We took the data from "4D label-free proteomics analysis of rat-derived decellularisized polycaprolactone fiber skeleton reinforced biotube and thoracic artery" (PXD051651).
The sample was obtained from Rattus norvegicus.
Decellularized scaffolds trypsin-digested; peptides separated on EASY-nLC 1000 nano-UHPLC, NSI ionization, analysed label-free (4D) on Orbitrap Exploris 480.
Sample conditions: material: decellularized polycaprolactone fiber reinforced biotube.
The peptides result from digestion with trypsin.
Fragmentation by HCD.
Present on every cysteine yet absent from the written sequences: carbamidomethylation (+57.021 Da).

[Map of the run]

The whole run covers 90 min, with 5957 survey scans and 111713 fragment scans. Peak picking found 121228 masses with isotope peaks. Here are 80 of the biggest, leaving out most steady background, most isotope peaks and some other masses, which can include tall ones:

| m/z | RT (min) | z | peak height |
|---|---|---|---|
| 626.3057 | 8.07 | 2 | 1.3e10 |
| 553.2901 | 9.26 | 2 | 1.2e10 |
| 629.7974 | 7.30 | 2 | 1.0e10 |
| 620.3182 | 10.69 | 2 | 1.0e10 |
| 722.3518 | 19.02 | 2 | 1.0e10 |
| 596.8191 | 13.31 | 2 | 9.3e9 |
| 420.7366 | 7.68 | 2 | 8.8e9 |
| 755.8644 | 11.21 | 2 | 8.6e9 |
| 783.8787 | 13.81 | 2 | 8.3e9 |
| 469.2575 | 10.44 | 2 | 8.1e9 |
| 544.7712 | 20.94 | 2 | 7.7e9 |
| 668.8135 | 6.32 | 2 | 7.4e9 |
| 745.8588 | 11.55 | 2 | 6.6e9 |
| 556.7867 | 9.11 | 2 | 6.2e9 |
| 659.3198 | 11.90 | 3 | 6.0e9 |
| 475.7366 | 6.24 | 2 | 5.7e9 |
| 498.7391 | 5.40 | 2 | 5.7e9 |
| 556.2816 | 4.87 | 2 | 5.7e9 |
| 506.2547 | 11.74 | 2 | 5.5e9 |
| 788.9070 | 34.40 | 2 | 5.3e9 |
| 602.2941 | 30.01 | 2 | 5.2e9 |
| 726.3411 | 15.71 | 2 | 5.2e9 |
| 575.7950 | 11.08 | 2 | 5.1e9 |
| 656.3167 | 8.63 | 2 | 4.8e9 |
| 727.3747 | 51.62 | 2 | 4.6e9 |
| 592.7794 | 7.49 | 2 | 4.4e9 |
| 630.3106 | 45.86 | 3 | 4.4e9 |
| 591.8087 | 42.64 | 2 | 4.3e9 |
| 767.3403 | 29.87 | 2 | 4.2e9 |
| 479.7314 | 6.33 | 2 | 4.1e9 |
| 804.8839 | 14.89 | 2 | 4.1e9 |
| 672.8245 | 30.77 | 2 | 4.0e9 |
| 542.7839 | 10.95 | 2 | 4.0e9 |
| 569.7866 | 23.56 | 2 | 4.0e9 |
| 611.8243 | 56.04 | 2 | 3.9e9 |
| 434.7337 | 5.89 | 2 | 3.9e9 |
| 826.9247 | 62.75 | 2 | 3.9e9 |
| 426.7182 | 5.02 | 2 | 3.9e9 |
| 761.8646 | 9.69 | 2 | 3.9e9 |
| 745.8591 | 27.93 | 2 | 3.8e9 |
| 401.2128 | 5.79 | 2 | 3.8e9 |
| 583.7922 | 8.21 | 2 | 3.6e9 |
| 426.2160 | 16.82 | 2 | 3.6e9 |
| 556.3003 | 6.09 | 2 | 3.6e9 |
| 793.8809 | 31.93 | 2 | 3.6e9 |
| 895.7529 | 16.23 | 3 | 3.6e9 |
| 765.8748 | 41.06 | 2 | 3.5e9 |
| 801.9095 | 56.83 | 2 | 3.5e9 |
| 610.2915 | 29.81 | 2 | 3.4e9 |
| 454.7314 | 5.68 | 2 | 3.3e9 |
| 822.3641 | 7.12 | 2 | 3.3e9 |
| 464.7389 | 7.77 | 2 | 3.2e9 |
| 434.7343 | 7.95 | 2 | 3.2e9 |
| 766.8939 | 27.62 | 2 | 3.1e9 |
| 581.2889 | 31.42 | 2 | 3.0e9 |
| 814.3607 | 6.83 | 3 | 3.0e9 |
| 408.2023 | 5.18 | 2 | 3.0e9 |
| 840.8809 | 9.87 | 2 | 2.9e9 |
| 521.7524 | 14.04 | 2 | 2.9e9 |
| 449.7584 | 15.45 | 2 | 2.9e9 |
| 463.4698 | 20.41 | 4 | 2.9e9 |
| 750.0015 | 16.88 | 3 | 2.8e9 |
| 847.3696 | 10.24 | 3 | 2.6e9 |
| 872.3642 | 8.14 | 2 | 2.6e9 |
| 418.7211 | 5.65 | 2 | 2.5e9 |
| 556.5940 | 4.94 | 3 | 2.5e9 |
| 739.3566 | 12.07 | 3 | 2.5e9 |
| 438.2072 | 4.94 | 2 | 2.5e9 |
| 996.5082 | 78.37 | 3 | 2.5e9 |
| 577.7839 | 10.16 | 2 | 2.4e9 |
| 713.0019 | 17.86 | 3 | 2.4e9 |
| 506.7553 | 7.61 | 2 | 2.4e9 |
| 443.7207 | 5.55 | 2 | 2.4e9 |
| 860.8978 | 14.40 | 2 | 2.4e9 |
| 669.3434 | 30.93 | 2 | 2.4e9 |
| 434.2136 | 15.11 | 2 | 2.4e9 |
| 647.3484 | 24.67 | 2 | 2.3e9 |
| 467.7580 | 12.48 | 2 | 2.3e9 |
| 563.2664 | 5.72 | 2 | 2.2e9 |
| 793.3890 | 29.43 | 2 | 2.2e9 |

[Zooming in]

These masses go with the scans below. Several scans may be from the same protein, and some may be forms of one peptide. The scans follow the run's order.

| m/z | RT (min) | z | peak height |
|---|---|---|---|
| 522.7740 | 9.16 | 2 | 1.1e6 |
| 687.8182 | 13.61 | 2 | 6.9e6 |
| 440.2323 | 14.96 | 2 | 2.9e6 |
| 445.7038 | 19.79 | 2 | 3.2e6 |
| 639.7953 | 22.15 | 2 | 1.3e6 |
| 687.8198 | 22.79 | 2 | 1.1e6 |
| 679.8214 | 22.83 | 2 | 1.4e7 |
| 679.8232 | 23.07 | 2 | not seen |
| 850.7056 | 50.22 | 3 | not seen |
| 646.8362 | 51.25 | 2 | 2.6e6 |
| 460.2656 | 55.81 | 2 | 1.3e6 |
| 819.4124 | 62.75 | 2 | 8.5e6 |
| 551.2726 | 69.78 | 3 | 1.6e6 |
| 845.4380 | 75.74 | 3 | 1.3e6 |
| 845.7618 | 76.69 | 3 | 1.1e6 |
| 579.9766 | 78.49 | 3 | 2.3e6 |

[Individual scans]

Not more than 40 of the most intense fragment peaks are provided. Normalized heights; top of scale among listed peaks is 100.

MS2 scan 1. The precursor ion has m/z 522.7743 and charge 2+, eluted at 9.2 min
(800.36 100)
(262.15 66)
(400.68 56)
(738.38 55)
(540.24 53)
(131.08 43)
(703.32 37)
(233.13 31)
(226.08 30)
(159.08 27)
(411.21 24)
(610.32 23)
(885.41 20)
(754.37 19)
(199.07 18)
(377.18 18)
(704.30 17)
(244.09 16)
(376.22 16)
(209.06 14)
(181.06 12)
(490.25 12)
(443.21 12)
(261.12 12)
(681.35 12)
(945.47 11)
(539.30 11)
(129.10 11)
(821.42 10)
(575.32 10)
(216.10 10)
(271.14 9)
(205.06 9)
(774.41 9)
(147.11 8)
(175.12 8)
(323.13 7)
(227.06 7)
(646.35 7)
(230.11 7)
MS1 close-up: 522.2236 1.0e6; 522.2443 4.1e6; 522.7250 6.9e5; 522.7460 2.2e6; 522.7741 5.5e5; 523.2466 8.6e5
Top candidate: VGNAGATGLER - 0.85
Peaks accounted for: y1+ at 175.12, y5+ at 575.32, y6+ at 646.35, y8+ at 774.41, y10+ at 945.47, b3+ at 271.14, a2+ at 129.10

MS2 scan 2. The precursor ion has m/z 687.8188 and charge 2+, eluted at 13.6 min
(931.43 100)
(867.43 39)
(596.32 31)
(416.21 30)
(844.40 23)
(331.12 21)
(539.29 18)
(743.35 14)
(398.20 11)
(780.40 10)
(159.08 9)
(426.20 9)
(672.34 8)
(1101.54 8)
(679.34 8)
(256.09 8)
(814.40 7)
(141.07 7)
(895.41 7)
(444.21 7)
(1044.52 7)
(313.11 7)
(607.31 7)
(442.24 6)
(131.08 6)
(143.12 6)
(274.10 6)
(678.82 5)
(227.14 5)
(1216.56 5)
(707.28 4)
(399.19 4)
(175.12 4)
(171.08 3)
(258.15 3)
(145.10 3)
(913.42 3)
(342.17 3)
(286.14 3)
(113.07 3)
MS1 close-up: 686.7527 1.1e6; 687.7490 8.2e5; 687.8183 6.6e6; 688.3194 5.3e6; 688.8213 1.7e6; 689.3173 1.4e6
Top candidate: GTDGISTM[+15.9949]GPP[+15.9949]GPR - 0.70
Peaks accounted for: y1+ at 175.12, y4+ at 442.24, y5+ at 539.29, y6+ at 596.32, y7+ at 743.35, y8+ at 844.40, y9+ at 931.43, y10+ at 1044.52, y11+ at 1101.54, y12+ at 1216.56, b2+ at 159.08, b3+ at 274.10, b4+ at 331.12, b5+ at 444.21, y8-CH4SO+ at 780.40, y9-CH4SO+ at 867.43, y9-H2O+ at 913.42, b2-H2O+ at 141.07, b3-H2O+ at 256.09, b4-H2O+ at 313.11, b5-H2O+ at 426.20, a2+ at 131.08, a5+ at 416.21, prec-H2O++ at 678.82, P[+15.9949]G internal at 171.08, GIS internal at 258.15, DGI internal at 286.14

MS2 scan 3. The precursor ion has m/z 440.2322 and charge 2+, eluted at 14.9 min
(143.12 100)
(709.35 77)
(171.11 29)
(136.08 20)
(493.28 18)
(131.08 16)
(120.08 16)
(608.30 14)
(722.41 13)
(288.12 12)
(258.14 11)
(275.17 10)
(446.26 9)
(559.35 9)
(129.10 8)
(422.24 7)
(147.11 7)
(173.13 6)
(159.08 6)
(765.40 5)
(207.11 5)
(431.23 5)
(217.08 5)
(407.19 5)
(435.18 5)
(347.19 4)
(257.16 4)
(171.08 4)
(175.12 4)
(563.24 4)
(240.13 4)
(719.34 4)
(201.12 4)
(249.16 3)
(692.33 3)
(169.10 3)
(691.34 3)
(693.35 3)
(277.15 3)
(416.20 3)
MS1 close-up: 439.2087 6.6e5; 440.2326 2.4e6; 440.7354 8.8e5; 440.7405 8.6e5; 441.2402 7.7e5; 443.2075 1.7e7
Top candidate: AVTDAFQK - 0.99
Peaks accounted for: y1+ at 147.11, y2+ at 275.17, y3+ at 422.24, y4+ at 493.28, y5+ at 608.30, y6+ at 709.35, b2+ at 171.11, y1-H2O+ at 129.10, y2-H2O+ at 257.16, y2-NH3+ at 258.14, y6-H2O+ at 691.34, y6-NH3+ at 692.33, a2+ at 143.12, prec-H2O++ at 431.23, VT-CO internal at 173.13, VT internal at 201.12, TD internal at 217.08, TDA internal at 288.12, TDAF internal at 435.18, immonium F at 120.08

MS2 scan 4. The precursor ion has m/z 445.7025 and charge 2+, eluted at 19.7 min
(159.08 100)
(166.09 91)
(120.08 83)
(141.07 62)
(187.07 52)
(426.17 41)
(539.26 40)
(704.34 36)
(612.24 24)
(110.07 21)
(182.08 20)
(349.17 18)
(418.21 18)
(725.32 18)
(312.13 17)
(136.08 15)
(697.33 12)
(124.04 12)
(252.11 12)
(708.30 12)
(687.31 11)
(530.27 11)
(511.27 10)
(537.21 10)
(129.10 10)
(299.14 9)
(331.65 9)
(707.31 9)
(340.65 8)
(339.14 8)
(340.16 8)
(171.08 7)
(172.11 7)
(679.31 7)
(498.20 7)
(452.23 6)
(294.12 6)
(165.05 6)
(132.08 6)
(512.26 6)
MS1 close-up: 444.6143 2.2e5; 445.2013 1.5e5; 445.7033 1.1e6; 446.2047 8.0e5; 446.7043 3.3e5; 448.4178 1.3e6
Top candidate: GESSHNLF - 0.98
Peaks accounted for: y1+ at 166.09, y4+ at 530.27, y6+ at 704.34, b2+ at 187.07, b5+ at 498.20, b6+ at 612.24, b7+ at 725.32, y6-NH3+ at 687.31, b7-H2O+ at 707.31, b7-NH3+ at 708.30, a2+ at 159.08, a7+ at 697.33, HN internal at 252.11, SSH-H2O internal at 294.12, SSH internal at 312.13, SHN internal at 339.14, SSHN internal at 426.17, SHNL internal at 452.23, immonium H at 110.07, immonium F at 120.08

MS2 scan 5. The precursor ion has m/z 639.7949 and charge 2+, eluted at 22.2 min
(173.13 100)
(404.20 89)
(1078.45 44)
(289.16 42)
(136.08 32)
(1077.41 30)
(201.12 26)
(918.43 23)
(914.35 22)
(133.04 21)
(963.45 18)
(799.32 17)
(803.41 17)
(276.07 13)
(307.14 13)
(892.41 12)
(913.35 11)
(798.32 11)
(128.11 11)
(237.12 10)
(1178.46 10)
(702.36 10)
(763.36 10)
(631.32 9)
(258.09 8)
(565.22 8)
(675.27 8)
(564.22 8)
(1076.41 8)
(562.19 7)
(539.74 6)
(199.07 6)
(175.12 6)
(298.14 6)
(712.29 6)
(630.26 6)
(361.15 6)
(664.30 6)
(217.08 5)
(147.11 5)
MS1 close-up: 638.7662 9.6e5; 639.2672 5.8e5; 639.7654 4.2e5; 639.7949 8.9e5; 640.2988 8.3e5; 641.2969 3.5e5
Top candidate: SICDTANIPCK - 0.99
Peaks accounted for: y1+ at 147.11, y2+ at 307.14, y3+ at 404.20, y5+ at 631.32, y6+ at 702.36, y7+ at 803.41, y8+ at 918.43, y9++ at 539.74, b2+ at 201.12, b3+ at 361.15, a2+ at 173.13, DT-H2O internal at 199.07, DT internal at 217.08, PC internal at 258.09, CD internal at 276.07, immonium C(cam) at 133.04

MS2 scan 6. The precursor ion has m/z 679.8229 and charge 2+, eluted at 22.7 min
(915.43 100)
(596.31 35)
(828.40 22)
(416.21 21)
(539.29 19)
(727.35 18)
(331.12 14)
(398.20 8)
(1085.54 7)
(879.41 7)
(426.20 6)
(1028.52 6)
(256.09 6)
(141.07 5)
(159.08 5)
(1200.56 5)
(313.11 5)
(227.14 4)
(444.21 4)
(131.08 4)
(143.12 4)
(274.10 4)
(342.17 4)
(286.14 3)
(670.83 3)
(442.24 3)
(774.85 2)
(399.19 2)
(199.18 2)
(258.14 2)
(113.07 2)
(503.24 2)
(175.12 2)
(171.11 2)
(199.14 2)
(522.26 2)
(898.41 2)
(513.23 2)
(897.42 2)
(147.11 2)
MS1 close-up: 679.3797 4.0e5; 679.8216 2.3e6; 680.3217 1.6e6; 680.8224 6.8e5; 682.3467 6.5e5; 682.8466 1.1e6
Top candidate: GTDGISTMGPP[+15.9949]GPR - 0.90; or GTDGISTMGPPGP[+15.9949]R - 0.05
Same sequence; the site is what is uncertain.
Peaks accounted for (first sequence): y1+ at 175.12, y4+ at 442.24, y5+ at 539.29, y6+ at 596.31, y7+ at 727.35, y8+ at 828.40, y9+ at 915.43, y10+ at 1028.52, y11+ at 1085.54, y12+ at 1200.56, b2+ at 159.08, b3+ at 274.10, b4+ at 331.12, b5+ at 444.21, y5-NH3+ at 522.26, y9-H2O+ at 897.42, y9-NH3+ at 898.41, b2-H2O+ at 141.07, b3-H2O+ at 256.09, b4-H2O+ at 313.11, b5-H2O+ at 426.20, b6-H2O+ at 513.23, a2+ at 131.08, a5+ at 416.21, GI-CO internal at 143.12, GI internal at 171.11, GIS internal at 258.14, DGI internal at 286.14

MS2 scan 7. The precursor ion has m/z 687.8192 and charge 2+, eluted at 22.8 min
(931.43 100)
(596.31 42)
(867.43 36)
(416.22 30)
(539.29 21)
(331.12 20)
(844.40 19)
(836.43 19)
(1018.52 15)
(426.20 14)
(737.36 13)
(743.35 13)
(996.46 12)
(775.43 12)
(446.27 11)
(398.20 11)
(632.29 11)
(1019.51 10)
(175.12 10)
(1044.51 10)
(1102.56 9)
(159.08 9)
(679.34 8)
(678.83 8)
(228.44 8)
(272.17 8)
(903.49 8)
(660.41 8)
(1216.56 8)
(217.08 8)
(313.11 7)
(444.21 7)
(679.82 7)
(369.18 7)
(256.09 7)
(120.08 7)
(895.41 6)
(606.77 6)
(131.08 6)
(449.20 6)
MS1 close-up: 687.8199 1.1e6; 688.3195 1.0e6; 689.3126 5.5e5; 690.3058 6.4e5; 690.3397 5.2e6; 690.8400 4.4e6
Against scan 6, the neutral mass is about 15.99 Da heavier. The peaks in common include scan 6's b2+, b4+, b5+, y1+, y5+ and y6+. Moved by the same mass: that scan's y7+ to 743.35, y8+ to 844.40, y9+ to 931.43, y10+ to 1044.51, y12+ to 1216.56.
Top candidate: GTDGISTM[+15.9949]GPP[+15.9949]GPR - 0.70
Peaks accounted for: y1+ at 175.12, y2+ at 272.17, y5+ at 539.29, y6+ at 596.31, y7+ at 743.35, y8+ at 844.40, y9+ at 931.43, y10+ at 1044.51, y12+ at 1216.56, b2+ at 159.08, b4+ at 331.12, b5+ at 444.21, b7+ at 632.29, y9-CH4SO+ at 867.43, b3-H2O+ at 256.09, b4-H2O+ at 313.11, b5-H2O+ at 426.20, a2+ at 131.08, TD internal at 217.08

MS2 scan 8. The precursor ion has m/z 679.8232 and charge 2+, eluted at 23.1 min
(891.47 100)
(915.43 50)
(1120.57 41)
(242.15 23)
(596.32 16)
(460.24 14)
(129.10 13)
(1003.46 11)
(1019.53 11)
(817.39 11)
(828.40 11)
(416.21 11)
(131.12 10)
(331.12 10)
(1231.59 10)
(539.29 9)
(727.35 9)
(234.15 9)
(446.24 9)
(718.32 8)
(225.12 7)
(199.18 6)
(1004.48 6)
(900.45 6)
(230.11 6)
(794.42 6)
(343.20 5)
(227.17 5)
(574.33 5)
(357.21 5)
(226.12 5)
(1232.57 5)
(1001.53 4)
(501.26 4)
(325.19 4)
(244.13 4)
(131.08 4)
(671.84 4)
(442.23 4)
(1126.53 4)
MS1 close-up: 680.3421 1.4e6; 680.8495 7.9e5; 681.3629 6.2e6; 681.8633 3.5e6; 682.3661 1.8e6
The same precursor as scan 6 and at about the same time. Recurring here: scan 6's b4+, y5+, y6+, y7+, y8+ and y9+.
Top candidate: GTDGISTMGPP[+15.9949]GPR - 0.85; or GTDGISTMGPPGP[+15.9949]R - 0.05; or GTDGISTM[+15.9949]GPPGPR - 0.05
Same sequence; the site is what is uncertain.
Peaks accounted for (first sequence): y5+ at 539.29, y6+ at 596.32, y7+ at 727.35, y8+ at 828.40, y9+ at 915.43, b4+ at 331.12, a2+ at 131.08

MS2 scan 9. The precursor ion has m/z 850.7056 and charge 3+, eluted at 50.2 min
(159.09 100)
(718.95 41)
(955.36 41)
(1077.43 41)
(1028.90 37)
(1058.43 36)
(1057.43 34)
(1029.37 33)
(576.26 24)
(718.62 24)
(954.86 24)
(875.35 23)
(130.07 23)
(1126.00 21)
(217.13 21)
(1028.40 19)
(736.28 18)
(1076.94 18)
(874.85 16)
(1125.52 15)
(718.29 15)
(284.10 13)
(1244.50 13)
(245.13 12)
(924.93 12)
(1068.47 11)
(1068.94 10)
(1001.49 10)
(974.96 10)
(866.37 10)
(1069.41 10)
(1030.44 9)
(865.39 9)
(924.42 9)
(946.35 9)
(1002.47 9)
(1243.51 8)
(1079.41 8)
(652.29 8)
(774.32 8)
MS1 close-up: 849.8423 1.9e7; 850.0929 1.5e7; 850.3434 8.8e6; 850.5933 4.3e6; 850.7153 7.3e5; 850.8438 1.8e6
Top candidate: WNN[+0.9840]GETFTCTATHPESETPLTR - 0.50
Peaks accounted for: y16++ at 924.42, y17++ at 974.96, y20++ at 1125.52, b2-NH3+ at 284.10, immonium W at 159.09

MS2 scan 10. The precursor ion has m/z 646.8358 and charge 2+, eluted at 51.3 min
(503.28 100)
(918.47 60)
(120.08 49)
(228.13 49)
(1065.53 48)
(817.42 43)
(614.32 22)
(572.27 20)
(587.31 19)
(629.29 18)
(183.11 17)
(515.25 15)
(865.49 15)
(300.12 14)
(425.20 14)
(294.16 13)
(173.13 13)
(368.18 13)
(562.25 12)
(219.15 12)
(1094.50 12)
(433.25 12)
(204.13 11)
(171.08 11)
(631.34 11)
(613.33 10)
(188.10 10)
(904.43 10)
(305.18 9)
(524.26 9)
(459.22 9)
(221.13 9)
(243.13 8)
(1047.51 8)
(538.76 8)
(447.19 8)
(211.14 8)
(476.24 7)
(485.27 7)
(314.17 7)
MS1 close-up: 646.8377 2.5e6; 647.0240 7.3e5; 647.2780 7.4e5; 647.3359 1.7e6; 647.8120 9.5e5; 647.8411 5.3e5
Top candidate: GAVFTWQPTTGK - 0.99
Peaks accounted for: y2+ at 204.13, y3+ at 305.18, y5+ at 503.28, y6+ at 631.34, y7+ at 817.42, y8+ at 918.47, y9+ at 1065.53, b3+ at 228.13, y5-H2O+ at 485.27, y6-H2O+ at 613.33, y6-NH3+ at 614.32, y9-H2O+ at 1047.51, y9-H2O++ at 524.26, immonium F at 120.08

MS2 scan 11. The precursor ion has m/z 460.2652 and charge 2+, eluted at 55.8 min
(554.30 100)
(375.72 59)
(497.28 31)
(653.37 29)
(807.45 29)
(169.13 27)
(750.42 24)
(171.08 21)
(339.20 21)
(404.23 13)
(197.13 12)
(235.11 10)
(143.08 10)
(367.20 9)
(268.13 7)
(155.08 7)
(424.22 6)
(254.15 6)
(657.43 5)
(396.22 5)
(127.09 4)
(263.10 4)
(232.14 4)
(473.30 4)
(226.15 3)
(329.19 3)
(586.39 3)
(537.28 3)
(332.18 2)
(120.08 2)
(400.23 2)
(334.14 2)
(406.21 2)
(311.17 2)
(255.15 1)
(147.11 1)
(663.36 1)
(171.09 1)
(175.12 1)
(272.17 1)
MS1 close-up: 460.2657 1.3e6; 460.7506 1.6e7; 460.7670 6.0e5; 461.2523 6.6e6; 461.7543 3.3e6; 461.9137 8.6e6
Top candidate: PGPIGPAGPR with an M+1 precursor - 0.90
Peaks accounted for: y1+ at 175.12, y2+ at 272.17, y3+ at 329.19, y4+ at 400.23, y5+ at 497.28, y6+ at 554.30, b2+ at 155.08, y6-NH3+ at 537.28, b5-H2O+ at 404.23, a2+ at 127.09, IGPA internal at 339.20

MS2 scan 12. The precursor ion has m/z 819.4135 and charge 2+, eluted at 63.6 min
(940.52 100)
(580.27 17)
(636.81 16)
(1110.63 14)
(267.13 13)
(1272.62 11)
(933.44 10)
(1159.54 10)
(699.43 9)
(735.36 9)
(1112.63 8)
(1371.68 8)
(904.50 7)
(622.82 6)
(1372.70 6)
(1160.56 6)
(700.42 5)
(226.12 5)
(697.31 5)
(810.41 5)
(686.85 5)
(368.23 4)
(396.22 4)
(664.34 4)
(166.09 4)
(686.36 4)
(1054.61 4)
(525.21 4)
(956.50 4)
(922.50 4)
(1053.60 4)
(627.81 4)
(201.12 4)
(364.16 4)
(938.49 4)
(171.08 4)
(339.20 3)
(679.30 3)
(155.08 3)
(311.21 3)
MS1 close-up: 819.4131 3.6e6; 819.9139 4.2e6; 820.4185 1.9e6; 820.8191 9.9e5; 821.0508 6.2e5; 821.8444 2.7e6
Top candidate: TPVGTAHPGDPELVTF - 0.90
Peaks accounted for: y1+ at 166.09, y2+ at 267.13, b7+ at 664.34, b10+ at 933.44, b12+ at 1159.54, b12++ at 580.27, b13+ at 1272.62, b13++ at 636.81, b14+ at 1371.68, b13-H2O++ at 627.81, prec-H2O++ at 810.41

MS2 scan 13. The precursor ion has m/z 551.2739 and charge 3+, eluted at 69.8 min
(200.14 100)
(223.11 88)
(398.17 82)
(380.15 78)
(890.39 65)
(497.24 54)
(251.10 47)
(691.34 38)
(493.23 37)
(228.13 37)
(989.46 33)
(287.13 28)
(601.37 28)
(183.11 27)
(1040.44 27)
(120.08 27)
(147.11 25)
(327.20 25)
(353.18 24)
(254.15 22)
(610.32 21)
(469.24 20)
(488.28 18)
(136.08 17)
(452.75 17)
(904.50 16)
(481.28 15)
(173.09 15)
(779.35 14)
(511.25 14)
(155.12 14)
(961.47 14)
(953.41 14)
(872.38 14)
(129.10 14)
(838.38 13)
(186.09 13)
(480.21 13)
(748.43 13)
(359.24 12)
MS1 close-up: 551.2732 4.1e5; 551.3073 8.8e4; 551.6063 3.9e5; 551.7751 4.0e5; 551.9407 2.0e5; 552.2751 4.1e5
Top candidate: NLVTALSDM[+15.9949]GDMLQK - 0.95
Peaks accounted for: y1+ at 147.11, y6+ at 691.34, y7+ at 838.38, y8+ at 953.41, y9+ at 1040.44, b2+ at 228.13, b3+ at 327.20, b9+ at 961.47, y1-H2O+ at 129.10, b5-H2O+ at 481.28, a2+ at 200.14

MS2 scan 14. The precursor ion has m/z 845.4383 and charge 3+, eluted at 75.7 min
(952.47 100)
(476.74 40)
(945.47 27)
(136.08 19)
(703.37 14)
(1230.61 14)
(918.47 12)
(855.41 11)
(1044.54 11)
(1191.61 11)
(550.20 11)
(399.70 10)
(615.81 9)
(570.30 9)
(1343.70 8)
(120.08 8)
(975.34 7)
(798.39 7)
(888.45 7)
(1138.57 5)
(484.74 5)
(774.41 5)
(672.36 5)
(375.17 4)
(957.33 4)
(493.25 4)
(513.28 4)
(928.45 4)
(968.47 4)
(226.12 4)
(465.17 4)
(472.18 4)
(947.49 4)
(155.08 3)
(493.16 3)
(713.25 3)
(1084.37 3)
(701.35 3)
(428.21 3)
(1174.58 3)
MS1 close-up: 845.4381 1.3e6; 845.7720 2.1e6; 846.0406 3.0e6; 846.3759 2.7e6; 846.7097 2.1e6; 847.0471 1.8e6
Top candidate: SSRPLTFEPSAGIFVGNAGATGLER - 0.90
Peaks accounted for: y7+ at 703.37, y8+ at 774.41, y9+ at 888.45, y10+ at 945.47, y11+ at 1044.54, y12+ at 1191.61, b8+ at 918.47, b12+ at 1230.61, b12++ at 615.81, b13+ at 1343.70, b13++ at 672.36, y10-NH3+ at 928.45, y12-NH3+ at 1174.58, immonium F at 120.08

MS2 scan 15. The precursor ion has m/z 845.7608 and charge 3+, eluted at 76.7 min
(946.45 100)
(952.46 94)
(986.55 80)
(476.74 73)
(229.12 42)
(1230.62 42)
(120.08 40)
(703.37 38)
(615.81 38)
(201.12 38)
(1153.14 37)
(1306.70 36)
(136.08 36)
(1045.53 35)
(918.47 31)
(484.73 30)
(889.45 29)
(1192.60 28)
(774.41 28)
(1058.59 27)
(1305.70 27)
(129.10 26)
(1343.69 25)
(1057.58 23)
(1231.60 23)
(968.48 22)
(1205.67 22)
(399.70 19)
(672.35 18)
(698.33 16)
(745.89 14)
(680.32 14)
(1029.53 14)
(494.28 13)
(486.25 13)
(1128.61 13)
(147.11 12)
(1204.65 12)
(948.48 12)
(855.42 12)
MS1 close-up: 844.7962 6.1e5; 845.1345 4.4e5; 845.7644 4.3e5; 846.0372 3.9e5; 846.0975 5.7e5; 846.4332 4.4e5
Compared with scan 14, this peptide measures about 0.97 Da heavier. The peaks in common include scan 14's b8+, b12+, b12++, b13+, b13++, y7+ and y8+. Moved by the same mass: scan 14's y10+ to 946.45, y11+ to 1045.53, y12+ to 1192.60.
Top candidate: SSRPLTFEPSAGIFVGN[+0.9840]AGATGLER - 0.90
Peaks accounted for: y7+ at 703.37, y8+ at 774.41, y9+ at 889.45, y10+ at 946.45, y11+ at 1045.53, y12+ at 1192.60, y13+ at 1305.70, b8+ at 918.47, b12+ at 1230.62, b12++ at 615.81, b13+ at 1343.69, b13++ at 672.35, b14++ at 745.89, immonium F at 120.08, y13+ iso1 at 1306.70

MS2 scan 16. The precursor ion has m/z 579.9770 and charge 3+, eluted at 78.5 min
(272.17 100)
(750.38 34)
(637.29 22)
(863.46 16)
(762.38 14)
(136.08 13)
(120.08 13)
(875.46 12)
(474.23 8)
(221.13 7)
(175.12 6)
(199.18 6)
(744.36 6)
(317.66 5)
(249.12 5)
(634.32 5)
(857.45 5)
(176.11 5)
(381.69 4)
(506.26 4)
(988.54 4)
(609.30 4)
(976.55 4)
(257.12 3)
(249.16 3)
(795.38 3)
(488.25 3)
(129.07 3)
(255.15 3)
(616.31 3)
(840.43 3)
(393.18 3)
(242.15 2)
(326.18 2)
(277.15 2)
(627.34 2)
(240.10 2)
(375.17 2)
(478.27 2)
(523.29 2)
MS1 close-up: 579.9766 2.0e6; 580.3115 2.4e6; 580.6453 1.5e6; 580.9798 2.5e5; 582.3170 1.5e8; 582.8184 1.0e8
Top candidate: FTGSIQQLIIYSDPR - 0.99
Peaks accounted for: y1+ at 175.12, y2+ at 272.17, y4+ at 474.23, y5+ at 637.29, y6+ at 750.38, y7+ at 863.46, y8+ at 976.55, b2+ at 249.12, b4+ at 393.18, b5+ at 506.26, b6+ at 634.32, b7+ at 762.38, b8+ at 875.46, b9+ at 988.54, y2-NH3+ at 255.15, b4-H2O+ at 375.17, b5-H2O+ at 488.25, b6-H2O+ at 616.31, b7-H2O+ at 744.36, b8-H2O+ at 857.45, a2+ at 221.13, a5+ at 478.27, IQ internal at 242.15, IY-CO internal at 249.16, QQ internal at 257.12, IY internal at 277.15, immonium F at 120.08, immonium Y at 136.08

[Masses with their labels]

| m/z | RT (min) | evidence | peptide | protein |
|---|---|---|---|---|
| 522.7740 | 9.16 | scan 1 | VGNAGATGLER | Col15a1 |
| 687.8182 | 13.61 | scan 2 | GTDGISTM[+15.9949]GPP[+15.9949]GPR (uncertain) | Col15a1, if the peptide is right |
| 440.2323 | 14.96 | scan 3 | AVTDAFQK | Col15a1 |
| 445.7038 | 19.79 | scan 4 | GESSHNLF | Col15a1 |
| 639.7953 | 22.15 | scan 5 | SICDTANIPCK | Rnase4 |
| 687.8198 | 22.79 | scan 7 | GTDGISTM[+15.9949]GPP[+15.9949]GPR (uncertain) | Col15a1, if the peptide is right |
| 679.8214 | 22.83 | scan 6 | GTDGISTMGPP[+15.9949]GPR (site uncertain) | Col15a1 |
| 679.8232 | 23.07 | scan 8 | GTDGISTMGPP[+15.9949]GPR (site uncertain) | Col15a1 |
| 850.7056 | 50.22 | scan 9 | WNN[+0.9840]GETFTCTATHPESETPLTR (only a guess) | BWK3 (Q5VLR6), if the peptide is right |
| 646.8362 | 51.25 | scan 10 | GAVFTWQPTTGK | BWK3 (Q5VLR6) |
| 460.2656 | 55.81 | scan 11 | PGPIGPAGPR with an M+1 precursor | Col1a2 |
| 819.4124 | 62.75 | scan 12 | TPVGTAHPGDPELVTF | Col15a1 |
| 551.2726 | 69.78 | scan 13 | NLVTALSDM[+15.9949]GDMLQK | Col15a1 |
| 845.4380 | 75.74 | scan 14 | SSRPLTFEPSAGIFVGNAGATGLER | Col15a1 |
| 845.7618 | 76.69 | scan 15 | SSRPLTFEPSAGIFVGN[+0.9840]AGATGLER | Col15a1 |
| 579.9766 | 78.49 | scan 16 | FTGSIQQLIIYSDPR | Col15a1 |

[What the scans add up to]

- Scans 1, 3, 4, 6, 8, 12, 13, 14, 15 and 16: 8 peptides of Collagen alpha-1(XV) chain (Col15a1, A6IJD5). These scans cover residues 109-116, 190-229, 742-755, 972-987, 1042-1049 and 1132-1146 of its 1387 residues. Scans 2 and 7 may belong here too.